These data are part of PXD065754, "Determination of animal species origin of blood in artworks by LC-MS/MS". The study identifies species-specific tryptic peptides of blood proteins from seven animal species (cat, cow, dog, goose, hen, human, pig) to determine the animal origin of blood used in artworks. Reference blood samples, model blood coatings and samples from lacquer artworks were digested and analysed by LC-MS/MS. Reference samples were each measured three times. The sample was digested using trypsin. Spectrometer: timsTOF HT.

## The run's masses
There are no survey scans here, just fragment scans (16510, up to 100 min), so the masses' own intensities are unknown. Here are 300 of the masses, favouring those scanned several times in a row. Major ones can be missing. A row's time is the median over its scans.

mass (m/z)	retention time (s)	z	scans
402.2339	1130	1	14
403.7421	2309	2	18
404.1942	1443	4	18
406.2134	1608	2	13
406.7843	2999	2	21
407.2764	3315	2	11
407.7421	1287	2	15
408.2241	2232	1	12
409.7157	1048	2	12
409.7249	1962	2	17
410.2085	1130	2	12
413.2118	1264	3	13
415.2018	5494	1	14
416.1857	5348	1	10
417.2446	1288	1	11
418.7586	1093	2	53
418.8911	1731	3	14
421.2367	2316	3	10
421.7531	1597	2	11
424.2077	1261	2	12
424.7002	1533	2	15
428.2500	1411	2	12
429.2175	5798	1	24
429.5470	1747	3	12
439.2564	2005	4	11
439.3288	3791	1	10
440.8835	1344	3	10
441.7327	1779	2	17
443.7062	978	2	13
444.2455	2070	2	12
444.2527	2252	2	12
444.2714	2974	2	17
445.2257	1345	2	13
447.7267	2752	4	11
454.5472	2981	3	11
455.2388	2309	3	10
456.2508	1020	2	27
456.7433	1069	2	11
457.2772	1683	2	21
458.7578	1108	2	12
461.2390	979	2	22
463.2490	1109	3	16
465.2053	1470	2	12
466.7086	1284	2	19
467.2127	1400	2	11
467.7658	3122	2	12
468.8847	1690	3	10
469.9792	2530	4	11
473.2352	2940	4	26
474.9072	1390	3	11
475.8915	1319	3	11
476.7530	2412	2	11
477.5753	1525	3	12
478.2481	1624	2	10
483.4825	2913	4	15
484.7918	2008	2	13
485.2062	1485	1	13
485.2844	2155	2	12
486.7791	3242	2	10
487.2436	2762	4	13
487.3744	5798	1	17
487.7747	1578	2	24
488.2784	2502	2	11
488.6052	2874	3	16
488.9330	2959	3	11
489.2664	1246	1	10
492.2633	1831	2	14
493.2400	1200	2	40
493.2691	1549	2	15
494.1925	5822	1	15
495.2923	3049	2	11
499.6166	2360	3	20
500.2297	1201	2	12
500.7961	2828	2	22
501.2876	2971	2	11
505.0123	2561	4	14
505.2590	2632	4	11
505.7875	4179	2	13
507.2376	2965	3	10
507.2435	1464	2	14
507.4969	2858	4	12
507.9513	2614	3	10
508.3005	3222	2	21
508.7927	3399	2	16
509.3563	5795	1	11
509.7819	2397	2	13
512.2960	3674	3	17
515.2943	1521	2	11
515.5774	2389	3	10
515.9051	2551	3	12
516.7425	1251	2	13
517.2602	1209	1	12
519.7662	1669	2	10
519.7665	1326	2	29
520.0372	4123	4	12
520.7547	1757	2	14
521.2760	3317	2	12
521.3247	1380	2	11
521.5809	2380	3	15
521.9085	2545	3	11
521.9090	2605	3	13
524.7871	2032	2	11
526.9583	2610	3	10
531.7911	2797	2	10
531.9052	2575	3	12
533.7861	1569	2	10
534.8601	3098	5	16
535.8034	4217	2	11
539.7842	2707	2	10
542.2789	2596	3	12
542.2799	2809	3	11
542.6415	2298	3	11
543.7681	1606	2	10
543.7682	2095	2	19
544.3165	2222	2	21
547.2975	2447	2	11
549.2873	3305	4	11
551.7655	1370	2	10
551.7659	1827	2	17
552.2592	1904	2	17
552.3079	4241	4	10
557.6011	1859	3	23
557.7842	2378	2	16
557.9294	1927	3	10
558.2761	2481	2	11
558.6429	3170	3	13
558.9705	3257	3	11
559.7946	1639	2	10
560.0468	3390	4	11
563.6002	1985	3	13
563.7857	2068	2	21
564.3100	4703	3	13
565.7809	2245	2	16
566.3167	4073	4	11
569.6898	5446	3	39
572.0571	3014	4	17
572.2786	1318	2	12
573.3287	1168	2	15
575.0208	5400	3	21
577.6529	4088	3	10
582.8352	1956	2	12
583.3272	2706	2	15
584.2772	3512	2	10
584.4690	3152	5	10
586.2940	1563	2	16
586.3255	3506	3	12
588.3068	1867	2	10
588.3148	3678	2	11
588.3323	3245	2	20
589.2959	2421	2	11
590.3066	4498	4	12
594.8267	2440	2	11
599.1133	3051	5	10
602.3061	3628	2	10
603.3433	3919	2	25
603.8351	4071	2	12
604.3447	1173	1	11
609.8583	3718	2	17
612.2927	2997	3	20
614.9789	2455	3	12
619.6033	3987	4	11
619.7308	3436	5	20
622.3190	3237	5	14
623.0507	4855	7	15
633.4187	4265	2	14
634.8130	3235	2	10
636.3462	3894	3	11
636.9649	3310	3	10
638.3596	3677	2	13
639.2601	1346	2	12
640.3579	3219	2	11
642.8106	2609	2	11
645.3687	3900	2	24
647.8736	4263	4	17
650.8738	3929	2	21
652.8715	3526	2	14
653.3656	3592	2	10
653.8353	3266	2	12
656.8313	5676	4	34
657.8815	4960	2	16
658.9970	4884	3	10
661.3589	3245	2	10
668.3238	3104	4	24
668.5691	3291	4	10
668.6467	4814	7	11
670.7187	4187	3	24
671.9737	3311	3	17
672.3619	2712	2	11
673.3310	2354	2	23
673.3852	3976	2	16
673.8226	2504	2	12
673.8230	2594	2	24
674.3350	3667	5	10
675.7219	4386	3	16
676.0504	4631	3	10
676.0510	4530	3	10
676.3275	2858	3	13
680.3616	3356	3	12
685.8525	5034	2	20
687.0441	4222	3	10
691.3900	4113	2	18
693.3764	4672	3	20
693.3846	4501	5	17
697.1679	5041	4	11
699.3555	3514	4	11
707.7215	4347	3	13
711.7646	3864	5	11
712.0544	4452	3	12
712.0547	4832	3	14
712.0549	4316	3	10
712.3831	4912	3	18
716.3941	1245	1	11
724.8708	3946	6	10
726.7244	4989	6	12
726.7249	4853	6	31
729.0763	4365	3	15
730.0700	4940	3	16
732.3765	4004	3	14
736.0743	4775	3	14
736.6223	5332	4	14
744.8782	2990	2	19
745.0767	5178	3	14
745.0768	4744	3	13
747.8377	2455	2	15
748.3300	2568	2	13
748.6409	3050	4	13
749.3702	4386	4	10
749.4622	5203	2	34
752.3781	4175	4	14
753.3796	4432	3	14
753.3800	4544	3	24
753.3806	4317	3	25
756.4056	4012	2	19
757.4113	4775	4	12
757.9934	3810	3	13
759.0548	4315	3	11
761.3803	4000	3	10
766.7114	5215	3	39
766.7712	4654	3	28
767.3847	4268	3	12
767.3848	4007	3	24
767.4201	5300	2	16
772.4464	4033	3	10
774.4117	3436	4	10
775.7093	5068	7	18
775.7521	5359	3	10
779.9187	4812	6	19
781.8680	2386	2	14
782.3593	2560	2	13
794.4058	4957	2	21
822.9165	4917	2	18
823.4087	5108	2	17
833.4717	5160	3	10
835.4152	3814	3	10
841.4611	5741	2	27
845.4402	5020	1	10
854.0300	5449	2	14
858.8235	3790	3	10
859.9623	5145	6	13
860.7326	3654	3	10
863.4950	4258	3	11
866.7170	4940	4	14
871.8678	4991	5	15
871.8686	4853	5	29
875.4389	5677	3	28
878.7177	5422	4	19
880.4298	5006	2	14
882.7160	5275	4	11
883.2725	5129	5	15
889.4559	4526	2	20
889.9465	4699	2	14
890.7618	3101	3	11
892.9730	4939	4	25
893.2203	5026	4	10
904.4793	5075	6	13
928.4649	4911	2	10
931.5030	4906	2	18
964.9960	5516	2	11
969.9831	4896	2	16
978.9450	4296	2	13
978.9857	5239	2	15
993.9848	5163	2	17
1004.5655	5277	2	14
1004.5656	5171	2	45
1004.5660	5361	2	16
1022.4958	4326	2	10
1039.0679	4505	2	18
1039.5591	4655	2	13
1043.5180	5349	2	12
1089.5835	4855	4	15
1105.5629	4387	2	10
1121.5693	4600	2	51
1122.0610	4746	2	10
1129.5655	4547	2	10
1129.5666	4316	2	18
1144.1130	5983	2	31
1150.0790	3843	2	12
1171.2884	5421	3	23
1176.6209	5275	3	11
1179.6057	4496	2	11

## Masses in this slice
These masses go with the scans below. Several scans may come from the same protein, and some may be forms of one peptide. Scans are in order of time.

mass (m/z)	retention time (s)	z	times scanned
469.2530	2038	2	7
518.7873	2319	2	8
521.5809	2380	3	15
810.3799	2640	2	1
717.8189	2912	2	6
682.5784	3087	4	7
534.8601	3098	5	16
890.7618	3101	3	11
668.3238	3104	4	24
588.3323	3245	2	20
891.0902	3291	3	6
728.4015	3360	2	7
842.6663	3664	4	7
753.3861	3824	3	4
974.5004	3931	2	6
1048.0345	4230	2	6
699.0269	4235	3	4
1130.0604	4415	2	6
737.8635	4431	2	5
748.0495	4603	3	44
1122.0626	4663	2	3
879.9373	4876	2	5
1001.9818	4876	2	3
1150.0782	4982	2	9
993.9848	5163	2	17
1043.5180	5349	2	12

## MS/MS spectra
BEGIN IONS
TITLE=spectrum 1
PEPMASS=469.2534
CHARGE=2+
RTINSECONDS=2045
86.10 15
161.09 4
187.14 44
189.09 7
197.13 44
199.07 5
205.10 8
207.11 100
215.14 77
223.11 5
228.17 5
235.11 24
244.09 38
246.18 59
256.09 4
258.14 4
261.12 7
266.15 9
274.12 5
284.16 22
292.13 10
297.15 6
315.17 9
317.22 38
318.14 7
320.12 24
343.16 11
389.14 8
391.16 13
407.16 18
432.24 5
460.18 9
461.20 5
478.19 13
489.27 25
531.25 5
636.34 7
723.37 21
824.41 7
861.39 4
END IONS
Top hit: LTSFGDAVK (0.99)
Protein: Hemoglobin beta A subunit (HBB, C7EM11) (or a close relative)
Peak assignments:
* 246.18 = y2 +VK
* 317.22 = y3 +A
* 432.24 = y4 +D
* 489.27 = y5 +G
* 636.34 = y6 +F
* 723.37 = y7 +S
* 824.41 = y8 +T
* 215.14 = b2 +LT
* 228.17 = y2-H2O
* 197.13 = b2-H2O
* 284.16 = b3-H2O
* 187.14 = a2
* 205.10 = internal FG
* 207.11 = internal SF-CO
* 235.11 = internal SF
* 244.09 = internal GDA
* 320.12 = internal FGD
* 343.16 = internal GDAV
* 391.16 = internal FGDA
* 407.16 = internal SFGD
* 86.10 = imm(L/I)

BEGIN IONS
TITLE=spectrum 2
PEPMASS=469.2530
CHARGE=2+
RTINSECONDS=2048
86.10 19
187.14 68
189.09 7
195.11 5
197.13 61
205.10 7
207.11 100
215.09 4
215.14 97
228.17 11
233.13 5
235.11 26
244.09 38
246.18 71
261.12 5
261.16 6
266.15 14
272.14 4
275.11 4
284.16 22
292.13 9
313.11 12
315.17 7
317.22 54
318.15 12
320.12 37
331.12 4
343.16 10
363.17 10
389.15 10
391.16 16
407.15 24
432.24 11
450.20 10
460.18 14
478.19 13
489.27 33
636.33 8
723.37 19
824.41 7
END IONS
The same precursor as scan 1 and at about the same time. The peaks in common include scan 1's b2, y2, y3, y4, y5, y6, y7 and y8.
Top hit: LTSFGDAVK (0.99)
Protein: Hemoglobin beta A subunit (HBB, C7EM11) (or a close relative)
Peak assignments:
* 246.18 = y2 +VK
* 317.22 = y3 +A
* 432.24 = y4 +D
* 489.27 = y5 +G
* 636.33 = y6 +F
* 723.37 = y7 +S
* 824.41 = y8 +T
* 215.14 = b2 +LT
* 228.17 = y2-H2O
* 197.13 = b2-H2O
* 284.16 = b3-H2O
* 187.14 = a2
* 189.09 = internal TS
* 207.11 = internal SF-CO
* 235.11 = internal SF
* 244.09 = internal GDA
* 292.13 = internal SFG
* 320.12 = internal FGD
* 343.16 = internal GDAV
* 407.15 = internal SFGD
* 86.10 = imm(L/I)

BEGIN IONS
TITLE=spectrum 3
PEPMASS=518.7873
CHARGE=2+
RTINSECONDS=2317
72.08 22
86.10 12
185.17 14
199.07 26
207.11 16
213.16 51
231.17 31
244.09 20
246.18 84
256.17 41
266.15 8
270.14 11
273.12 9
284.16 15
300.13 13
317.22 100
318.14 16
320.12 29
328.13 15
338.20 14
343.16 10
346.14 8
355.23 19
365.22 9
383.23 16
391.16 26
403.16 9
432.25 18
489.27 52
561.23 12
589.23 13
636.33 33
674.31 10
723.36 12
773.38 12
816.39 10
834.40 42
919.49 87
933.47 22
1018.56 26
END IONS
Compared with scan 1, the neutral mass is about 99.07 Da heavier. Recurring here: that scan's y2, y3, y4, y5, y6 and y7.
Top hit: VLTSFGDAVK (0.99)
Protein: Hemoglobin beta A subunit (HBB, C7EM11) (or a close relative)
Peak assignments:
* 246.18 = y2 +VK
* 317.22 = y3 +A
* 432.25 = y4 +D
* 489.27 = y5 +G
* 636.33 = y6 +F
* 723.36 = y7 +S
* 213.16 = b2 +VL
* 919.49 = y9-H2O
* 383.23 = b4-H2O
* 773.38 = b8-H2O
* 185.17 = a2
* 244.09 = internal GDA
* 320.12 = internal FGD
* 343.16 = internal GDAV
* 391.16 = internal FGDA
* 72.08 = imm(V)
* 86.10 = imm(L/I)

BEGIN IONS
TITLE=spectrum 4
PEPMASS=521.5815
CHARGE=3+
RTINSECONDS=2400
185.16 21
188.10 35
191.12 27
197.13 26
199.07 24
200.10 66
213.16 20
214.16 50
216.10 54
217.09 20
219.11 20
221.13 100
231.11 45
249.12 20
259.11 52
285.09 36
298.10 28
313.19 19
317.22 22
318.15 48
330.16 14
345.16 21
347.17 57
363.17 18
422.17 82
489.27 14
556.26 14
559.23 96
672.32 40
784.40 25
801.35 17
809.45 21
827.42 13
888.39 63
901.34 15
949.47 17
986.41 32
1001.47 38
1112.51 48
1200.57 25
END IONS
Top hit: NTFAQLSELHC(cam)DK (0.99)
Protein: Hemoglobin beta A subunit (HBB, C7EM11) (or a close relative)
Peak assignments:
* 422.17 = y3 +C(cam)DK
* 559.23 = y4 +H
* 672.32 = y5 +L
* 801.35 = y6 +E
* 888.39 = y7 +S
* 1001.47 = y8 +L
* 1200.57 = y10 +AQ
* 216.10 = b2 +NT
* 363.17 = b3 +F
* 1112.51 = y9-NH3
* 556.26 = y9-H2O^2
* 199.07 = b2-NH3
* 345.16 = b3-H2O
* 188.10 = a2
* 191.12 = internal FA-CO
* 200.10 = internal AQ
* 219.11 = internal FA
* 221.13 = internal TF-CO
* 231.11 = internal TF-H2O
* 249.12 = internal TF
* 298.10 = internal HC(cam)
* 313.19 = internal AQL
* 347.17 = internal FAQ

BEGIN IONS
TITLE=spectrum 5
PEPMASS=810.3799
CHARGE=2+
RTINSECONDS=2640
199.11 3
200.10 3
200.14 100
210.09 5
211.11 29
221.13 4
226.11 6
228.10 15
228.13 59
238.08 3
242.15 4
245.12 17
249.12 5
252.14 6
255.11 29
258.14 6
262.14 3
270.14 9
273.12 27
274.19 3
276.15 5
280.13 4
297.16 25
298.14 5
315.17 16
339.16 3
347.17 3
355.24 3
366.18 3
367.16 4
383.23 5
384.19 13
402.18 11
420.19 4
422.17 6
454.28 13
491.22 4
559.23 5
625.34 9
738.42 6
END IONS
Compared with scan 4, this peptide measures about 57.02 Da heavier. Shared peaks include that scan's y3 and y4. Shifted by that mass: that scan's b2 to 273.12, b3 to 420.19.
Top hit: (cam)-NTFAQLSELHC(cam)DK (0.75)
Protein: Hemoglobin beta A subunit (HBB, C7EM11) (or a close relative), if the peptide is right
Peak assignments:
* 262.14 = y2 +DK
* 422.17 = y3 +C(cam)
* 559.23 = y4 +H
* 273.12 = b2 +(cam)-NT
* 420.19 = b3 +F
* 491.22 = b4 +A
* 255.11 = b2-H2O
* 402.18 = b3-H2O
* 245.12 = a2
* 347.17 = internal FAQ

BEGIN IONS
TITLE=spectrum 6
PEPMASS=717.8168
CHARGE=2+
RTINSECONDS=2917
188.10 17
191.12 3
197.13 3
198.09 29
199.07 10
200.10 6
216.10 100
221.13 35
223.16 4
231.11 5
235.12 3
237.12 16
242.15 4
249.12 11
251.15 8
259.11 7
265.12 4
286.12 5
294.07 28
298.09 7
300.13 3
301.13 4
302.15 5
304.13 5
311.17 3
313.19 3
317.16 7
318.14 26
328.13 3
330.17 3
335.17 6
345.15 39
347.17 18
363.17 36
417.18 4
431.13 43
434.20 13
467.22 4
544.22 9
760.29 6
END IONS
Against scan 4, the neutral mass is about 128.10 Da lighter. The peaks in common include scan 4's b2 and b3. Shifted by that mass: that scan's y3 to 294.07 (y2 here), y4 to 431.13 (y3 here), y5 to 544.22 (y4 here), y7 to 760.29 (y6 here).
Top hit: NTFAQLSELHC(cam)D (0.99)
Protein: Hemoglobin beta A subunit (HBB, C7EM11) (or a close relative)
Peak assignments:
* 294.07 = y2 +C(cam)D
* 431.13 = y3 +H
* 544.22 = y4 +L
* 760.29 = y6 +SE
* 216.10 = b2 +NT
* 363.17 = b3 +F
* 434.20 = b4 +A
* 198.09 = b2-H2O
* 199.07 = b2-NH3
* 345.15 = b3-H2O
* 417.18 = b4-NH3
* 188.10 = a2
* 335.17 = a3
* 200.10 = internal AQ
* 221.13 = internal TF-CO
* 223.16 = internal LH-CO
* 231.11 = internal TF-H2O
* 242.15 = internal QL
* 249.12 = internal TF
* 251.15 = internal LH
* 298.09 = internal HC(cam)
* 313.19 = internal AQL
* 347.17 = internal FAQ
* 467.22 = internal SELH

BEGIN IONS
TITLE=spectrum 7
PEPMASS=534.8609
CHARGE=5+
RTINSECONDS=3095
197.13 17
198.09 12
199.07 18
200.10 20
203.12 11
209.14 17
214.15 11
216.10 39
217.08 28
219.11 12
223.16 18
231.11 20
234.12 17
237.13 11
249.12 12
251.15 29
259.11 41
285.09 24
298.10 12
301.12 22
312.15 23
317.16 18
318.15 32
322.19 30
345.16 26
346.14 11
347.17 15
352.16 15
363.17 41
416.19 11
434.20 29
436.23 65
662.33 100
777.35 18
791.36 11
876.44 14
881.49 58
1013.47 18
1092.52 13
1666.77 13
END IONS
Against scan 4, this peptide measures about 1107.55 Da heavier. Recurring here: scan 4's b2 and b3. Moved by the same mass: that scan's y4 to 1666.77 (y13 here).
Top hit: NTFAQLSELHC(cam)DKLHVDPENFR (0.90)
Protein: Hemoglobin beta A subunit (HBB, C7EM11) (or a close relative)
Peak assignments:
* 322.19 = y2 +FR
* 436.23 = y3 +N
* 662.33 = y5 +PE
* 777.35 = y6 +D
* 1013.47 = y8 +HV
* 1666.77 = y13
* 216.10 = b2 +NT
* 363.17 = b3 +F
* 434.20 = b4 +A
* 198.09 = b2-H2O
* 199.07 = b2-NH3
* 345.16 = b3-H2O
* 416.19 = b4-H2O
* 200.10 = internal AQ
* 209.14 = internal HV-CO
* 217.08 = internal SE
* 219.11 = internal FA
* 223.16 = internal LH-CO
* 231.11 = internal TF-H2O
* 237.13 = internal HV
* 249.12 = internal TF
* 251.15 = internal LH
* 298.10 = internal HC(cam)
* 312.15 = internal VDP
* 347.17 = internal FAQ
* 352.16 = internal HVD

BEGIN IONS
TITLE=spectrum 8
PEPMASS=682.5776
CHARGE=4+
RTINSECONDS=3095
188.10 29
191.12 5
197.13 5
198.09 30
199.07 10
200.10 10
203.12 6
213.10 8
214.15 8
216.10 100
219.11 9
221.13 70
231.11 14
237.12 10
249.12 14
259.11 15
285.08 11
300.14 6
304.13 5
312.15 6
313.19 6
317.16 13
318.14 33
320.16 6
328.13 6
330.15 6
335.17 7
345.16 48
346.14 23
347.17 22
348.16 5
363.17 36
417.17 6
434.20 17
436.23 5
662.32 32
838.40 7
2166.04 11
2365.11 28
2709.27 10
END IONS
Top hit: NTFAQLSELHC(cam)DKLHVD(cam)PENFR (0.05) or NTFAQLSELHC(cam)DK(cam)LHVDPENFR (0.05) or NTFAQLSELHC(cam)DKLH(cam)VDPENFR (0.05) or NTFAQLSELH(cam)C(cam)DKLHVDPENFR (0.05)
Too few site-determining ions to place the modification firmly.
Protein: Hemoglobin beta A subunit (HBB, C7EM11) (or a close relative), if the peptide is right
Peak assignments, assuming the first:
* 436.23 = y3 +NFR
* 662.32 = y5 +PE
* 2166.04 = y17
* 2365.11 = y19 +AQ
* 216.10 = b2 +NT
* 363.17 = b3 +F
* 434.20 = b4 +A
* 198.09 = b2-H2O
* 199.07 = b2-NH3
* 345.16 = b3-H2O
* 346.14 = b3-NH3
* 417.17 = b4-NH3
* 188.10 = a2
* 335.17 = a3
* 191.12 = internal FA-CO
* 200.10 = internal AQ
* 219.11 = internal FA
* 221.13 = internal TF-CO
* 231.11 = internal TF-H2O
* 249.12 = internal TF
* 313.19 = internal AQL
* 320.16 = internal TFA
* 347.17 = internal FAQ

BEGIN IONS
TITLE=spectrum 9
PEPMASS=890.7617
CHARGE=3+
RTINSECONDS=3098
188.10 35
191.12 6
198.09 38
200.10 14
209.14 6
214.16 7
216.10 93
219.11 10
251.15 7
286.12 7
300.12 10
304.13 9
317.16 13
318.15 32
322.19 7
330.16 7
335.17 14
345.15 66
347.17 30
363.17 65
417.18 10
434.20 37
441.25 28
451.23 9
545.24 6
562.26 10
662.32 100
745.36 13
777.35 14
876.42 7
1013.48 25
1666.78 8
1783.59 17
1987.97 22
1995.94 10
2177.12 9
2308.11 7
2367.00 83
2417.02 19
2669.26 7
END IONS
The same neutral mass as scan 7, in a different charge state and at about the same time. The peaks in common include scan 7's b2, b3, b4, y2, y5, y6, y8 and y13.
Top hit: NTFAQLSELHC(cam)DKLHVDPENFR (0.99)
Protein: Hemoglobin beta A subunit (HBB, C7EM11) (or a close relative)
Peak assignments:
* 322.19 = y2 +FR
* 662.32 = y5 +PEN
* 777.35 = y6 +D
* 876.42 = y7 +V
* 1013.48 = y8 +H
* 1666.78 = y13
* 1995.94 = y16 +SEL
* 2308.11 = y19 +AQL
* 216.10 = b2 +NT
* 363.17 = b3 +F
* 434.20 = b4 +A
* 562.26 = b5 +Q
* 198.09 = b2-H2O
* 345.15 = b3-H2O
* 417.18 = b4-NH3
* 545.24 = b5-NH3
* 745.36 = b7-NH3
* 188.10 = a2
* 335.17 = a3
* 191.12 = internal FA-CO
* 200.10 = internal AQ
* 219.11 = internal FA
* 251.15 = internal LH
* 330.16 = internal LSE
* 347.17 = internal FAQ

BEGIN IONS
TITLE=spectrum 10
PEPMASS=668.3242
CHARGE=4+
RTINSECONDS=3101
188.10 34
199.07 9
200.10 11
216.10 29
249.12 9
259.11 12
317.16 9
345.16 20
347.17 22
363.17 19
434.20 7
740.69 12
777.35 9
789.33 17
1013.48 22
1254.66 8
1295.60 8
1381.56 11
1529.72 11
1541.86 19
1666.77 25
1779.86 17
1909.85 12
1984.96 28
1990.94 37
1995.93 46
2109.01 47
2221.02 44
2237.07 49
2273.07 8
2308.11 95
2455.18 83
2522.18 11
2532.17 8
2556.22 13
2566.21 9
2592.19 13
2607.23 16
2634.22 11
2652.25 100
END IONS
Same neutral mass as scan 7, in a different charge state and at about the same time. Shared peaks include scan 7's b2, b3, b4, y6, y8 and y13.
Top hit: NTFAQLSELHC(cam)DKLHVDPENFR (0.99)
Protein: Hemoglobin beta A subunit (HBB, C7EM11) (or a close relative)
Peak assignments:
* 777.35 = y6
* 1013.48 = y8 +HV
* 1254.66 = y10 +KL
* 1529.72 = y12 +C(cam)D
* 1666.77 = y13 +H
* 1779.86 = y14 +L
* 1995.93 = y16 +SE
* 2109.01 = y17 +L
* 2237.07 = y18 +Q
* 2308.11 = y19 +A
* 2455.18 = y20 +F
* 2556.22 = y21 +T
* 216.10 = b2 +NT
* 363.17 = b3 +F
* 434.20 = b4 +A
* 199.07 = b2-NH3
* 345.16 = b3-H2O
* 1990.94 = b17-H2O
* 188.10 = a2
* 200.10 = internal AQ
* 249.12 = internal TF
* 347.17 = internal FAQ

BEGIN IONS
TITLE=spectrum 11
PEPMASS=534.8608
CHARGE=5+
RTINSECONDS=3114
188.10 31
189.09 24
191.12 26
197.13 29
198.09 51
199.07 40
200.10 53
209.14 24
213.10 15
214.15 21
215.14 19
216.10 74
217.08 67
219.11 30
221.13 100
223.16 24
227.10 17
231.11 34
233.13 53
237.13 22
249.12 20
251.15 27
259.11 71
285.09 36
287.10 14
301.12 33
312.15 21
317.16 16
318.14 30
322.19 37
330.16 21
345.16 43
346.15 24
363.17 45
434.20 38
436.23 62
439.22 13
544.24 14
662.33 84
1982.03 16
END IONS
Same neutral mass as scan 10, at another charge and at about the same time. Shared peaks include scan 10's b2, b3 and b4.
Top hit: NTFAQLSELHC(cam)DKLHVDPENFR (0.90)
Protein: Hemoglobin beta A subunit (HBB, C7EM11) (or a close relative)
Peak assignments:
* 322.19 = y2 +FR
* 436.23 = y3 +N
* 662.33 = y5 +PE
* 216.10 = b2 +NT
* 363.17 = b3 +F
* 434.20 = b4 +A
* 198.09 = b2-H2O
* 199.07 = b2-NH3
* 345.16 = b3-H2O
* 188.10 = a2
* 312.15 = internal VDP
* 330.16 = internal LSE

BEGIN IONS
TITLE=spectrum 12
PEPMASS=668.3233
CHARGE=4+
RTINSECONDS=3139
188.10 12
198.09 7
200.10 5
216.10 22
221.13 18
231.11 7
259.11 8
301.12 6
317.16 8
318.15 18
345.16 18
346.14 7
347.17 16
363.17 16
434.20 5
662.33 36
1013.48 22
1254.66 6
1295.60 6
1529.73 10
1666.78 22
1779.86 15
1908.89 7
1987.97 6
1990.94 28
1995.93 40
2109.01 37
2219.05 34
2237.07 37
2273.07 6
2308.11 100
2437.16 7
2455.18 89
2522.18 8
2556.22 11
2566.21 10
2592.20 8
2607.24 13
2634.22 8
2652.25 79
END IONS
Same neutral mass as scan 9, at another charge. Recurring here: that scan's b2, b3, b4, y5, y8, y13, y16 and y19.
Top hit: NTFAQLSELHC(cam)DKLHVDPENFR (0.99)
Protein: Hemoglobin beta A subunit (HBB, C7EM11) (or a close relative)
Peak assignments:
* 662.33 = y5
* 1013.48 = y8 +HVD
* 1254.66 = y10 +KL
* 1529.73 = y12 +C(cam)D
* 1666.78 = y13 +H
* 1779.86 = y14 +L
* 1908.89 = y15 +E
* 1995.93 = y16 +S
* 2109.01 = y17 +L
* 2237.07 = y18 +Q
* 2308.11 = y19 +A
* 2455.18 = y20 +F
* 2556.22 = y21 +T
* 216.10 = b2 +NT
* 363.17 = b3 +F
* 434.20 = b4 +A
* 2219.05 = y18-H2O
* 2437.16 = y20-H2O
* 198.09 = b2-H2O
* 345.16 = b3-H2O
* 346.14 = b3-NH3
* 1990.94 = b17-H2O
* 188.10 = a2
* 200.10 = internal AQ
* 347.17 = internal FAQ

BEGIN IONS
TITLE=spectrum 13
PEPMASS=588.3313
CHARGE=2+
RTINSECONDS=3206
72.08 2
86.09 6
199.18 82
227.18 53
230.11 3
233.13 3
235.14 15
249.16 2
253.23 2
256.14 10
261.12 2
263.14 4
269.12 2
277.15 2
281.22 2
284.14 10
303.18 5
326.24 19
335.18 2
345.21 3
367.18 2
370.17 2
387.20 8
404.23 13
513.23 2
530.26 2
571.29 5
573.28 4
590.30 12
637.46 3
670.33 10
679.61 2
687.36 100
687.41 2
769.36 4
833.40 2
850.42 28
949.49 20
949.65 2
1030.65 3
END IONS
Top hit: LIVYPWTQR (0.99)
Protein: Hemoglobin beta A subunit (HBB, C7EM11) (or a close relative)
Peak assignments:
* 303.18 = y2 +QR
* 404.23 = y3 +T
* 590.30 = y4 +W
* 687.36 = y5 +P
* 850.42 = y6 +Y
* 949.49 = y7 +V
* 227.18 = b2 +LI
* 326.24 = b3 +V
* 387.20 = y3-NH3
* 573.28 = y4-NH3
* 670.33 = y5-NH3
* 335.18 = y5-H2O^2
* 833.40 = y6-NH3
* 199.18 = a2
* 230.11 = internal TQ
* 233.13 = internal YP-CO
* 235.14 = internal VY-CO
* 256.14 = internal PW-CO
* 261.12 = internal YP
* 263.14 = internal VY
* 284.14 = internal PW
* 72.08 = imm(V)
* 86.09 = imm(L/I)

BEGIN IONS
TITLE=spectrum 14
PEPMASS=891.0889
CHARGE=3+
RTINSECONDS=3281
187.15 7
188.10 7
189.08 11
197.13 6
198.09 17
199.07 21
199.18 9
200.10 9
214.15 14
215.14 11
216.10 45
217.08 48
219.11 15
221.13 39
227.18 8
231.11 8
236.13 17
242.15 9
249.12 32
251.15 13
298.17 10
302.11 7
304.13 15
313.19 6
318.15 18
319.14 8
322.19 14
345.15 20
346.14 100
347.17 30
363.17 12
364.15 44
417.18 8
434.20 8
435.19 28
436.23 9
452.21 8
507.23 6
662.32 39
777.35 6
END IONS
Top hit: NTFAQ(deam)LSELHC(cam)DKLHVDPENFR (0.45) or N(deam)TFAQLSELHC(cam)DKLHVDPENFR (0.25)
Too few site-determining ions to place the modification firmly.
Protein: Hemoglobin beta A subunit (HBB, C7EM11) (or a close relative), if the peptide is right
Peak assignments, assuming the first:
* 322.19 = y2 +FR
* 436.23 = y3 +N
* 662.32 = y5 +PE
* 777.35 = y6 +D
* 507.23 = y8^2 +HV
* 216.10 = b2 +NT
* 363.17 = b3 +F
* 434.20 = b4 +A
* 198.09 = b2-H2O
* 199.07 = b2-NH3
* 345.15 = b3-H2O
* 346.14 = b3-NH3
* 417.18 = b4-NH3
* 188.10 = a2
* 189.08 = internal SE-CO
* 217.08 = internal SE
* 219.11 = internal FA
* 221.13 = internal TF-CO
* 231.11 = internal TF-H2O
* 249.12 = internal TF
* 251.15 = internal LH

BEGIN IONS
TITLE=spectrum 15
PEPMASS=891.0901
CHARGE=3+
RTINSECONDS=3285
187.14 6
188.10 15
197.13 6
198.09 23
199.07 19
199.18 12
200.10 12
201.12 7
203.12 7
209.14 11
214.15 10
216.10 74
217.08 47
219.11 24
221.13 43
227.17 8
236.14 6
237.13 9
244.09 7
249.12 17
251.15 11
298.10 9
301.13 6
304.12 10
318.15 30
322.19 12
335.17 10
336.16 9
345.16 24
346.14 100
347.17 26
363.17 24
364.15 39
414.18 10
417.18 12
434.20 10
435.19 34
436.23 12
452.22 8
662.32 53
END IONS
Top hit: NTFAQ(deam)LSELHC(cam)DKLHVDPENFR (0.45) or N(deam)TFAQLSELHC(cam)DKLHVDPENFR (0.20) or NTFAQLSELHC(cam)DKLHVDPENFR via the M+1 peak (0.05)
Protein: Hemoglobin beta A subunit (HBB, C7EM11) (or a close relative), if the peptide is right
Peak assignments, assuming the first:
* 322.19 = y2 +FR
* 436.23 = y3 +N
* 662.32 = y5 +PE
* 216.10 = b2 +NT
* 363.17 = b3 +F
* 434.20 = b4 +A
* 198.09 = b2-H2O
* 199.07 = b2-NH3
* 345.16 = b3-H2O
* 346.14 = b3-NH3
* 417.18 = b4-NH3
* 188.10 = a2
* 335.17 = a3
* 209.14 = internal HV-CO
* 217.08 = internal SE
* 219.11 = internal FA
* 221.13 = internal TF-CO
* 237.13 = internal HV
* 244.09 = internal EN
* 249.12 = internal TF
* 251.15 = internal LH
* 298.10 = internal HC(cam)

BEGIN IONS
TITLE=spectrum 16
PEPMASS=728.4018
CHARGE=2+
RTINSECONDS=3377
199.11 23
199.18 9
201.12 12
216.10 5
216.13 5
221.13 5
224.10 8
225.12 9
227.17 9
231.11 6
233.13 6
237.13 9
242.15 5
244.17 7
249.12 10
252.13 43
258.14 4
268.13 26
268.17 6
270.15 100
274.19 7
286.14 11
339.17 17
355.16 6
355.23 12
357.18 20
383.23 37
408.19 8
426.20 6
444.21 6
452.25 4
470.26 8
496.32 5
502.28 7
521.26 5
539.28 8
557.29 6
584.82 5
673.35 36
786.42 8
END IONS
Top hit: LSSPTAILGNPMVR (0.99)
Protein: Hemoglobin beta A subunit (HBB, C7EM11) (or a close relative)
Peak assignments:
* 274.19 = y2 +VR
* 502.28 = y4 +PM
* 673.35 = y6 +GN
* 786.42 = y7 +L
* 584.82 = y11^2
* 201.12 = b2 +LS
* 557.29 = b6
* 270.15 = b3-H2O
* 539.28 = b6-H2O
* 268.13 = internal SPT-H2O
* 286.14 = internal SPT
* 355.23 = internal AILG
* 357.18 = internal SPTA
* 383.23 = internal PTAI

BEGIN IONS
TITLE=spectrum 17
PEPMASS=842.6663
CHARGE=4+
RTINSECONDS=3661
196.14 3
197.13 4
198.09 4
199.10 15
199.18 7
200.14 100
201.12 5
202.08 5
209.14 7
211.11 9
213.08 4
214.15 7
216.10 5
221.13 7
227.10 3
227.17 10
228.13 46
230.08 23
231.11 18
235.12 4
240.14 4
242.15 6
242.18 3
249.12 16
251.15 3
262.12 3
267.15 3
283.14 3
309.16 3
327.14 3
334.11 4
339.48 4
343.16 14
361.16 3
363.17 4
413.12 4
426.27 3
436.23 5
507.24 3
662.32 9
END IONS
Top hit: NLDNIKNTFAQLSELHC(cam)DKLHVDPENFR (0.60)
Protein: Hemoglobin beta A subunit (HBB, C7EM11) (or a close relative), if the peptide is right
Peak assignments:
* 436.23 = y3 +NFR
* 283.14 = y4^2 +E
* 662.32 = y5 +P
* 507.24 = y8^2 +HVD
* 228.13 = b2 +NL
* 343.16 = b3 +D
* 211.11 = b2-NH3
* 200.14 = a2
* 198.09 = internal NT-H2O
* 201.12 = internal LS
* 213.08 = internal DP
* 214.15 = internal QL-CO
* 216.10 = internal NT
* 227.10 = internal PE
* 231.11 = internal TF-H2O
* 242.15 = internal QL
* 242.18 = internal IK
* 249.12 = internal TF
* 251.15 = internal LH
* 413.12 = internal HC(cam)D

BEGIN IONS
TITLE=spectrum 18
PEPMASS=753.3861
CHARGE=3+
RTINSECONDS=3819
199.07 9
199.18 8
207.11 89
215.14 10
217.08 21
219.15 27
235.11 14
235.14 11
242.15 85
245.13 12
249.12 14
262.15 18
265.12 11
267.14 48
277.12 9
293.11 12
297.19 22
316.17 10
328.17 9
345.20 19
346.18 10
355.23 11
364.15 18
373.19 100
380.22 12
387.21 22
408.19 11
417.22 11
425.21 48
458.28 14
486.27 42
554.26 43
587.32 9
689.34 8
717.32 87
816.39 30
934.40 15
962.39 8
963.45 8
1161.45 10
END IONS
Top hit: FFSSFGNLSSPTAILGNPM(ox)VR (0.35)
Protein: Hemoglobin beta A subunit (HBB, C7EM11) (or a close relative), if the peptide is right
Peak assignments:
* 689.34 = y6

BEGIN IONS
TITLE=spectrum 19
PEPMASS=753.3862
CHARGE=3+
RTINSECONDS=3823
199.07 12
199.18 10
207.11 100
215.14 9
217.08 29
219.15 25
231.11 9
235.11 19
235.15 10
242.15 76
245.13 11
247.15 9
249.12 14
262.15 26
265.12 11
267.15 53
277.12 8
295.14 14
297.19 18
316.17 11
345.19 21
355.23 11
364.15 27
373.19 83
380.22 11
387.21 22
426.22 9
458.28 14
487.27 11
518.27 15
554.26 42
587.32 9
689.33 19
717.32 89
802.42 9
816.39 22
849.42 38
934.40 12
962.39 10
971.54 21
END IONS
Top hit: FFSSFGNLSSPTAILGNPM(ox)VR (0.35)
Protein: Hemoglobin beta A subunit (HBB, C7EM11) (or a close relative), if the peptide is right
Peak assignments:
* 518.27 = y4
* 689.33 = y6 +GN
* 802.42 = y7 +L
* 295.14 = b2 +FF
* 267.15 = a2

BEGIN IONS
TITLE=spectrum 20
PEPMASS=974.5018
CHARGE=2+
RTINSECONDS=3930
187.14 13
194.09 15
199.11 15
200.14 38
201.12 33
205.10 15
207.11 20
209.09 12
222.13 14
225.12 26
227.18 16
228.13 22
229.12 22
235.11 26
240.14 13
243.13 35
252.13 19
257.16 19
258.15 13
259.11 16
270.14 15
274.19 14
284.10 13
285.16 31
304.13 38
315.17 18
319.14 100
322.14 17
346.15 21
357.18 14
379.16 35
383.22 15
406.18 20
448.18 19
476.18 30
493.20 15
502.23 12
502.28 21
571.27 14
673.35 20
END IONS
Top hit: SSFGNLSSPTAILGNPMVR (0.45)
Protein: Hemoglobin beta A subunit (HBB, C7EM11) (or a close relative), if the peptide is right
Peak assignments:
* 274.19 = y2 +VR
* 502.28 = y4 +PM
* 673.35 = y6 +GN
* 322.14 = b3 +SSF
* 379.16 = b4 +G
* 493.20 = b5 +N
* 257.16 = y2-NH3
* 304.13 = b3-H2O
* 476.18 = b5-NH3
* 285.16 = internal GNL
* 319.14 = internal FGN
* 357.18 = internal SPTA
* 383.22 = internal PTAI

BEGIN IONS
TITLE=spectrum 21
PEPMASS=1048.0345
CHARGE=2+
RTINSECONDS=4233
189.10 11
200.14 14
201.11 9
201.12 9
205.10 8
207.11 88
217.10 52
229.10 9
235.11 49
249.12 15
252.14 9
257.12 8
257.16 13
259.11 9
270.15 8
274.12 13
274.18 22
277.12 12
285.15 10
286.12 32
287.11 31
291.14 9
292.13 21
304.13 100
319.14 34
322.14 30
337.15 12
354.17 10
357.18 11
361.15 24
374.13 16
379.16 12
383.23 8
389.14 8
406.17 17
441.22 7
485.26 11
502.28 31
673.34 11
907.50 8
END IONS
Top hit: unknown

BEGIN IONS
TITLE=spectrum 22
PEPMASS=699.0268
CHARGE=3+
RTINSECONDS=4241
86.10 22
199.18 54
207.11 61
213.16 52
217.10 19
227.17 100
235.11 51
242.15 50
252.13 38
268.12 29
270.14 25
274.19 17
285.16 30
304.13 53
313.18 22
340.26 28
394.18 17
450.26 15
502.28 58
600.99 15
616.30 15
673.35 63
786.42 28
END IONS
Compared with scan 16, this peptide measures about 639.27 Da heavier. The peaks in common include that scan's y2, y4, y6 and y7.
Top hit: FSSFGNLSSPTAILGNPMVR (0.90)
Protein: Hemoglobin beta A subunit (HBB, C7EM11) (or a close relative)
Peak assignments:
* 274.19 = y2 +VR
* 502.28 = y4 +PM
* 673.35 = y6 +GN
* 786.42 = y7 +L
* 450.26 = y8^2 +I
* 235.11 = b2 +FS
* 217.10 = b2-H2O
* 304.13 = b3-H2O
* 207.11 = a2
* 199.18 = internal IL-CO
* 227.17 = internal IL
* 252.13 = internal PTA-H2O
* 270.14 = internal PTA
* 86.10 = imm(L/I)

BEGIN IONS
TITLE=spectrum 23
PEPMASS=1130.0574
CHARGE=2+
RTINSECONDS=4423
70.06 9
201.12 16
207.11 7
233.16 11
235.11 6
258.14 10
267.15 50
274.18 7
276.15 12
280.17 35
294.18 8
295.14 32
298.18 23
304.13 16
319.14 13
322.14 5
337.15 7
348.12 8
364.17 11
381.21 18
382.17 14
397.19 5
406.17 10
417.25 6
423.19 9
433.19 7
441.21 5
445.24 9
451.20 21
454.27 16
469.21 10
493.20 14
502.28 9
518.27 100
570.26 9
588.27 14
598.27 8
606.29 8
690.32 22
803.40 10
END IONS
Top hit: FFSSFGNLSSPTAILGN(deam)PM(ox)VR (0.75) or FFSSFGNLSSPTAILGN(deam)P(ox)MVR (0.10)
Too few site-determining ions to place the modification firmly.
Protein: Hemoglobin beta A subunit (HBB, C7EM11) (or a close relative)
Peak assignments, assuming the first:
* 274.18 = y2 +VR
* 518.27 = y4 +PM(ox)
* 690.32 = y6 +GN(deam)
* 803.40 = y7 +L
* 295.14 = b2 +FF
* 382.17 = b3 +S
* 469.21 = b4 +S
* 454.27 = y4-CH4SO
* 364.17 = b3-H2O
* 451.20 = b4-H2O
* 598.27 = b5-H2O
* 267.15 = a2
* 441.21 = a4
* 201.12 = internal LS
* 207.11 = internal FS-CO
* 235.11 = internal FS
* 304.13 = internal FSS-H2O
* 319.14 = internal FGN
* 322.14 = internal FSS
* 406.17 = internal SFGN
* 70.06 = imm(P)

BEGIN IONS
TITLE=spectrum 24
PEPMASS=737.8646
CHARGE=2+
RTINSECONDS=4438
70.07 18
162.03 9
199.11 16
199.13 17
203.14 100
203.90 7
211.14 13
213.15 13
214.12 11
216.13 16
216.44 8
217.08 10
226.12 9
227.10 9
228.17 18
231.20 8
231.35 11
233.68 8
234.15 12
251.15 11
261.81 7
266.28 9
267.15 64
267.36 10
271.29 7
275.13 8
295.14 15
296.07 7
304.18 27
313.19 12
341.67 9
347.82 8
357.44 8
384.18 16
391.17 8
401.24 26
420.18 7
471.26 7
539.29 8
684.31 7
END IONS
Top hit: FFSSFGNLSSPTAI (0.60)
Protein: Hemoglobin beta A subunit (HBB, C7EM11) (or a close relative), if the peptide is right
Peak assignments:
* 203.14 = y2 +AI
* 304.18 = y3 +T
* 401.24 = y4 +P
* 295.14 = b2 +FF
* 267.15 = a2
* 199.11 = internal PT
* 70.07 = imm(P)

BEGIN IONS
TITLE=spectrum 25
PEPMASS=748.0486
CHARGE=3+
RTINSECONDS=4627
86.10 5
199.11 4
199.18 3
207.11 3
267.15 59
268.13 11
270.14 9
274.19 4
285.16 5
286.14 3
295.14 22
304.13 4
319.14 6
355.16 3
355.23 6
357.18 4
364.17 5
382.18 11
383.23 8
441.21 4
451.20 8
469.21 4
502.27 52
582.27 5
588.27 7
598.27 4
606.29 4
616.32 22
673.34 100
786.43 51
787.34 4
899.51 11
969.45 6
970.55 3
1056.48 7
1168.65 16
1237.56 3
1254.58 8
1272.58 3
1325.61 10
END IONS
Relative to scan 22, the neutral mass is about 147.07 Da heavier. Shared peaks include that scan's y2, y4, y6 and y7. Moved by the same mass: that scan's b2 to 382.18 (b3 here).
Top hit: FFSSFGNLSSPTAILGNPMVR (0.99)
Protein: Hemoglobin beta A subunit (HBB, C7EM11) (or a close relative)
Peak assignments:
* 274.19 = y2 +VR
* 502.27 = y4 +PM
* 616.32 = y5 +N
* 673.34 = y6 +G
* 786.43 = y7 +L
* 899.51 = y8 +I
* 970.55 = y9 +A
* 1168.65 = y11 +PT
* 295.14 = b2 +FF
* 382.18 = b3 +S
* 469.21 = b4 +S
* 787.34 = b7 +FGN
* 1272.58 = b12
* 364.17 = b3-H2O
* 451.20 = b4-H2O
* 598.27 = b5-H2O
* 969.45 = b9-H2O
* 1056.48 = b10-H2O
* 1254.58 = b12-H2O
* 1325.61 = b13-H2O
* 267.15 = a2
* 199.11 = internal PT
* 268.13 = internal SPT-H2O
* 270.14 = internal PTA
* 285.16 = internal GNL
* 286.14 = internal SPT
* 319.14 = internal FGN
* 355.23 = internal AILG
* 357.18 = internal SPTA
* 383.23 = internal PTAI
* 86.10 = imm(L/I)

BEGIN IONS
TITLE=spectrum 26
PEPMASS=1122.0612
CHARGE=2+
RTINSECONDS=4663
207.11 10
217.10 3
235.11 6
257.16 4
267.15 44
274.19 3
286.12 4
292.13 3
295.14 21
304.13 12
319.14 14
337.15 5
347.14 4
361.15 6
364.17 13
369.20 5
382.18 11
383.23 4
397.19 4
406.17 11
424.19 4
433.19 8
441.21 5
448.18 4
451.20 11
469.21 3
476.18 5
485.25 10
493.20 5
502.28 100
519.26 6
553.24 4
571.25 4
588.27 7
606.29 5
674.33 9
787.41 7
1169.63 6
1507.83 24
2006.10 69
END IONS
Against scan 25, the neutral mass is about 0.98 Da heavier. Shared peaks include scan 25's b2, b3, b4, y2 and y4. Moved by the same mass: that scan's y6 to 674.33, y7 to 787.41, y11 to 1169.63.
Top hit: FFSSFGNLSSPTAILGN(deam)PMVR (0.90)
Protein: Hemoglobin beta A subunit (HBB, C7EM11) (or a close relative)
Peak assignments:
* 274.19 = y2 +VR
* 502.28 = y4 +PM
* 674.33 = y6 +GN(deam)
* 787.41 = y7 +L
* 1169.63 = y11
* 295.14 = b2 +FF
* 382.18 = b3 +S
* 469.21 = b4 +S
* 257.16 = y2-NH3
* 485.25 = y4-NH3
* 364.17 = b3-H2O
* 451.20 = b4-H2O
* 267.15 = a2
* 207.11 = internal FS-CO
* 217.10 = internal FS-H2O
* 235.11 = internal FS
* 292.13 = internal SFG
* 319.14 = internal FGN
* 383.23 = internal PTAI
* 406.17 = internal SFGN

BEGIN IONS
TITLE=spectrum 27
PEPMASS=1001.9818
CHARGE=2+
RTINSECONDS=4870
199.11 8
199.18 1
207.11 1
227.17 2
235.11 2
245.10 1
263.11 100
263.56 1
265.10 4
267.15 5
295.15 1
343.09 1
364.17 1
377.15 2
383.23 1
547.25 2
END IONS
Top hit: FFSSFGNLSSPTAILGNPM(ox) (0.45) or FFSSFGNLSSPTAILGNP(ox)M (0.15)
Too few site-determining ions to place the modification firmly.
Protein: Hemoglobin beta A subunit (HBB, C7EM11) (or a close relative), if the peptide is right
Peak assignments, assuming the first:
* 263.11 = y2 +PM(ox)
* 377.15 = y3 +N
* 547.25 = y5 +LG
* 295.15 = b2 +FF
* 199.11 = y2-CH4SO
* 245.10 = y2-H2O
* 364.17 = b3-H2O
* 267.15 = a2
* 199.18 = internal IL-CO
* 227.17 = internal IL
* 383.23 = internal PTAI

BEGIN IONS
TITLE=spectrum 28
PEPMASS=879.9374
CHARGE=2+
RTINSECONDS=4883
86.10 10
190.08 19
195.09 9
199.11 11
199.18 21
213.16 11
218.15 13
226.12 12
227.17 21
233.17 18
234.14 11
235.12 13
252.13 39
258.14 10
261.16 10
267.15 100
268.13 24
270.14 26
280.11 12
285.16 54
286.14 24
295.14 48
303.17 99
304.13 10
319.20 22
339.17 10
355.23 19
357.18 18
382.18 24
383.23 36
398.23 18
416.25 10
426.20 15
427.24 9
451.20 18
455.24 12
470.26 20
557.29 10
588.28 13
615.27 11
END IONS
Relative to scan 25, the neutral mass is about 483.26 Da lighter. Shared peaks include that scan's b2 and b3. Moved by the same mass: that scan's y6 to 190.08 (y2 here), y7 to 303.17 (y3 here), y8 to 416.25 (y4 here).
Top hit: FFSSFGNLSSPTAILGN (0.80)
Protein: Hemoglobin beta A subunit (HBB, C7EM11) (or a close relative), if the peptide is right
Peak assignments:
* 190.08 = y2 +GN
* 303.17 = y3 +L
* 416.25 = y4 +I
* 295.14 = b2 +FF
* 382.18 = b3 +S
* 285.16 = y3-H2O
* 286.14 = y3-NH3
* 470.26 = y5-NH3
* 451.20 = b4-H2O
* 267.15 = a2
* 199.11 = internal PT
* 199.18 = internal IL-CO
* 227.17 = internal IL
* 252.13 = internal PTA-H2O
* 270.14 = internal PTA
* 355.23 = internal AILG
* 357.18 = internal SPTA
* 383.23 = internal PTAI
* 86.10 = imm(L/I)

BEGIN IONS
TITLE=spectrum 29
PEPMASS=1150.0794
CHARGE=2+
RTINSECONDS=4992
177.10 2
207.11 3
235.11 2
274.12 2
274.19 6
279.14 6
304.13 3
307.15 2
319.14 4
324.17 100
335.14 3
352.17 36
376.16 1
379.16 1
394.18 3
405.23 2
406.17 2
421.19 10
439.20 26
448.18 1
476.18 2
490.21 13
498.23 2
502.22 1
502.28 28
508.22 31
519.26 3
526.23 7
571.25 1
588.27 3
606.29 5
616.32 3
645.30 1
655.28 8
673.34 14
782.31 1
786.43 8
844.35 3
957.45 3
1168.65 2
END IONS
Relative to scan 25, the neutral mass is about 57.02 Da heavier. The peaks in common include scan 25's y2, y4, y5, y6, y7 and y11. Shifted by that mass: that scan's b2 to 352.17, b3 to 439.20, b4 to 526.23, b7 to 844.35.
Top hit: (cam)-FFSSFGNLSSPTAILGNPMVR (0.75)
Protein: Hemoglobin beta A subunit (HBB, C7EM11) (or a close relative), if the peptide is right
Peak assignments:
* 274.19 = y2 +VR
* 405.23 = y3 +M
* 502.28 = y4 +P
* 616.32 = y5 +N
* 673.34 = y6 +G
* 786.43 = y7 +L
* 1168.65 = y11
* 352.17 = b2 +(cam)-FF
* 439.20 = b3 +S
* 526.23 = b4 +S
* 844.35 = b7 +FGN
* 957.45 = b8 +L
* 421.19 = b3-H2O
* 508.22 = b4-H2O
* 655.28 = b5-H2O
* 177.10 = a1
* 324.17 = a2
* 498.23 = a4
* 207.11 = internal FS-CO
* 235.11 = internal FS
* 319.14 = internal FGN
* 406.17 = internal SFGN

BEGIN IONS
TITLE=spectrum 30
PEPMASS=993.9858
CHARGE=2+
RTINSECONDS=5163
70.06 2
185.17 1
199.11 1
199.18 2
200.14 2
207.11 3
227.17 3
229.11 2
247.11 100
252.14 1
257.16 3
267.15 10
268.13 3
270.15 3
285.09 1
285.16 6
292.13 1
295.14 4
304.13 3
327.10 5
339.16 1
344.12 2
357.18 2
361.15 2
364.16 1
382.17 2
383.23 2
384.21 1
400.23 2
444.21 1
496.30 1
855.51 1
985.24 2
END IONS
Compared with scan 25, the neutral mass is about 255.17 Da lighter. The peaks in common include scan 25's b2 and b3. Shifted by that mass: that scan's y4 to 247.11 (y2 here), y5 to 361.15 (y3 here).
Top hit: FFSSFGNLSSPTAILGNPM (0.60)
Protein: Hemoglobin beta A subunit (HBB, C7EM11) (or a close relative), if the peptide is right
Peak assignments:
* 247.11 = y2 +PM
* 361.15 = y3 +N
* 295.14 = b2 +FF
* 382.17 = b3 +S
* 344.12 = y3-NH3
* 364.16 = b3-H2O
* 267.15 = a2
* 199.11 = internal PT
* 252.14 = internal PTA-H2O
* 270.15 = internal PTA
* 285.16 = internal GNL
* 292.13 = internal SFG
* 357.18 = internal SPTA
* 383.23 = internal PTAI
* 70.06 = imm(P)

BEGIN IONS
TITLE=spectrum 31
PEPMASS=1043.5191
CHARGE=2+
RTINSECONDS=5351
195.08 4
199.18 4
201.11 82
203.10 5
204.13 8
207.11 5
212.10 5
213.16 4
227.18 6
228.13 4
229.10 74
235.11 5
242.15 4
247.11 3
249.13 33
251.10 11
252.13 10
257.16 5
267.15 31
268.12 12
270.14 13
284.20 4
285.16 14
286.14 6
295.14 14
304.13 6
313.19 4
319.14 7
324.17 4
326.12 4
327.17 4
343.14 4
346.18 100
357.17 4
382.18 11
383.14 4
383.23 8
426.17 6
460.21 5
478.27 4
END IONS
Top hit: FFSSFGNLSSPTAILGNPMV (0.40)
Protein: Hemoglobin beta A subunit (HBB, C7EM11) (or a close relative), if the peptide is right
Peak assignments:
* 249.13 = y2 +MV
* 346.18 = y3 +P
* 460.21 = y4 +N
* 295.14 = b2 +FF
* 382.18 = b3 +S
* 267.15 = a2
* 252.13 = internal PTA-H2O
* 270.14 = internal PTA
* 284.20 = internal ILG
* 285.16 = internal GNL
* 286.14 = internal SPT
* 319.14 = internal FGN
* 343.14 = internal NPM
* 357.17 = internal SPTA
* 383.23 = internal PTAI

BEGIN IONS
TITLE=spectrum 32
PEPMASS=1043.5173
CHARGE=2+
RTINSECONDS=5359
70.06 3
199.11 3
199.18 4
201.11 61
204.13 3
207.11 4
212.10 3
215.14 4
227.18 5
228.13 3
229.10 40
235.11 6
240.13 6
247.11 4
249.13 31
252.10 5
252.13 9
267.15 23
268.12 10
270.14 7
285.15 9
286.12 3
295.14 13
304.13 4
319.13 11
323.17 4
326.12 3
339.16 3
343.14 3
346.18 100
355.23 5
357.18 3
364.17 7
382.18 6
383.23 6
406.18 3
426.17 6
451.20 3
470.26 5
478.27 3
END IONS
Top hit: FFSSFGNLSSPTAILGNPMV (0.30)
Protein: Hemoglobin beta A subunit (HBB, C7EM11) (or a close relative), if the peptide is right
Peak assignments:
* 249.13 = y2 +MV
* 346.18 = y3 +P
* 295.14 = b2 +FF
* 382.18 = b3 +S
* 364.17 = b3-H2O
* 451.20 = b4-H2O
* 267.15 = a2
* 199.11 = internal PT
* 199.18 = internal IL-CO
* 201.11 = internal PM-CO
* 207.11 = internal FS-CO
* 212.10 = internal NP
* 227.18 = internal IL
* 228.13 = internal NL
* 229.10 = internal PM
* 235.11 = internal FS
* 252.13 = internal PTA-H2O
* 270.14 = internal PTA
* 285.15 = internal GNL
* 343.14 = internal NPM
* 355.23 = internal AILG
* 357.18 = internal SPTA
* 383.23 = internal PTAI
* 70.06 = imm(P)

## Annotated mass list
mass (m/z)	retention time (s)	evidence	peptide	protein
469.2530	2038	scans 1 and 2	LTSFGDAVK	HBB (or a close relative)
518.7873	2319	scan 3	VLTSFGDAVK	HBB (or a close relative)
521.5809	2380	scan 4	NTFAQLSELHC(cam)DK	HBB (or a close relative)
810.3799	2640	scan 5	(cam)-NTFAQLSELHC(cam)DK (uncertain)	HBB (or a close relative), if the peptide is right
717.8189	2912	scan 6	NTFAQLSELHC(cam)D	HBB (or a close relative)
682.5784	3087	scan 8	NTFAQLSELHC(cam)DKLHVD(cam)PENFR (only a guess)	HBB (or a close relative), if the peptide is right
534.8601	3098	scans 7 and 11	NTFAQLSELHC(cam)DKLHVDPENFR	HBB (or a close relative)
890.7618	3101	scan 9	NTFAQLSELHC(cam)DKLHVDPENFR	HBB (or a close relative)
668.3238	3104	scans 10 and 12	NTFAQLSELHC(cam)DKLHVDPENFR	HBB (or a close relative)
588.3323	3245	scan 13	LIVYPWTQR	HBB (or a close relative)
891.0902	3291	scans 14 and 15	NTFAQ(deam)LSELHC(cam)DKLHVDPENFR (only a guess)	HBB (or a close relative), if the peptide is right
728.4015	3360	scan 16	LSSPTAILGNPMVR	HBB (or a close relative)
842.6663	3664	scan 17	NLDNIKNTFAQLSELHC(cam)DKLHVDPENFR (uncertain)	HBB (or a close relative), if the peptide is right
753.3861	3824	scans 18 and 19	FFSSFGNLSSPTAILGNPM(ox)VR (only a guess)	HBB (or a close relative), if the peptide is right
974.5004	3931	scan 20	SSFGNLSSPTAILGNPMVR (only a guess)	HBB (or a close relative), if the peptide is right
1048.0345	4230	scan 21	unlabelled	-
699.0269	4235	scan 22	FSSFGNLSSPTAILGNPMVR	HBB (or a close relative)
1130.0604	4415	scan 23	FFSSFGNLSSPTAILGN(deam)PM(ox)VR (site uncertain)	HBB (or a close relative)
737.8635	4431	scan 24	FFSSFGNLSSPTAI (uncertain)	HBB (or a close relative), if the peptide is right
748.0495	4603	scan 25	FFSSFGNLSSPTAILGNPMVR	HBB (or a close relative)
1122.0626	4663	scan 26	FFSSFGNLSSPTAILGN(deam)PMVR	HBB (or a close relative)
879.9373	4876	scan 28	FFSSFGNLSSPTAILGN (uncertain)	HBB (or a close relative), if the peptide is right
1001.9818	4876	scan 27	FFSSFGNLSSPTAILGNPM(ox) (only a guess)	HBB (or a close relative), if the peptide is right
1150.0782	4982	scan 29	(cam)-FFSSFGNLSSPTAILGNPMVR (uncertain)	HBB (or a close relative), if the peptide is right
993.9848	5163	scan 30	FFSSFGNLSSPTAILGNPM (uncertain)	HBB (or a close relative), if the peptide is right
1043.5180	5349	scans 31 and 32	FFSSFGNLSSPTAILGNPMV (only a guess)	HBB (or a close relative), if the peptide is right

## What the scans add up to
- Scans 1, 2, 3, 4, 6, 7, 9, 10, 11, 12, 13, 16, 22, 23, 25 and 26: 9 peptides of Hemoglobin beta A subunit (HBB, C7EM11). These scans cover residues 33-62, 68-77 and 84-105 of its 147 residues. 3 of the peptides could also come from a close relative. Scans 5, 8, 14, 15, 17, 18, 19, 20, 24, 27, 28, 29, 30, 31 and 32 may belong here too.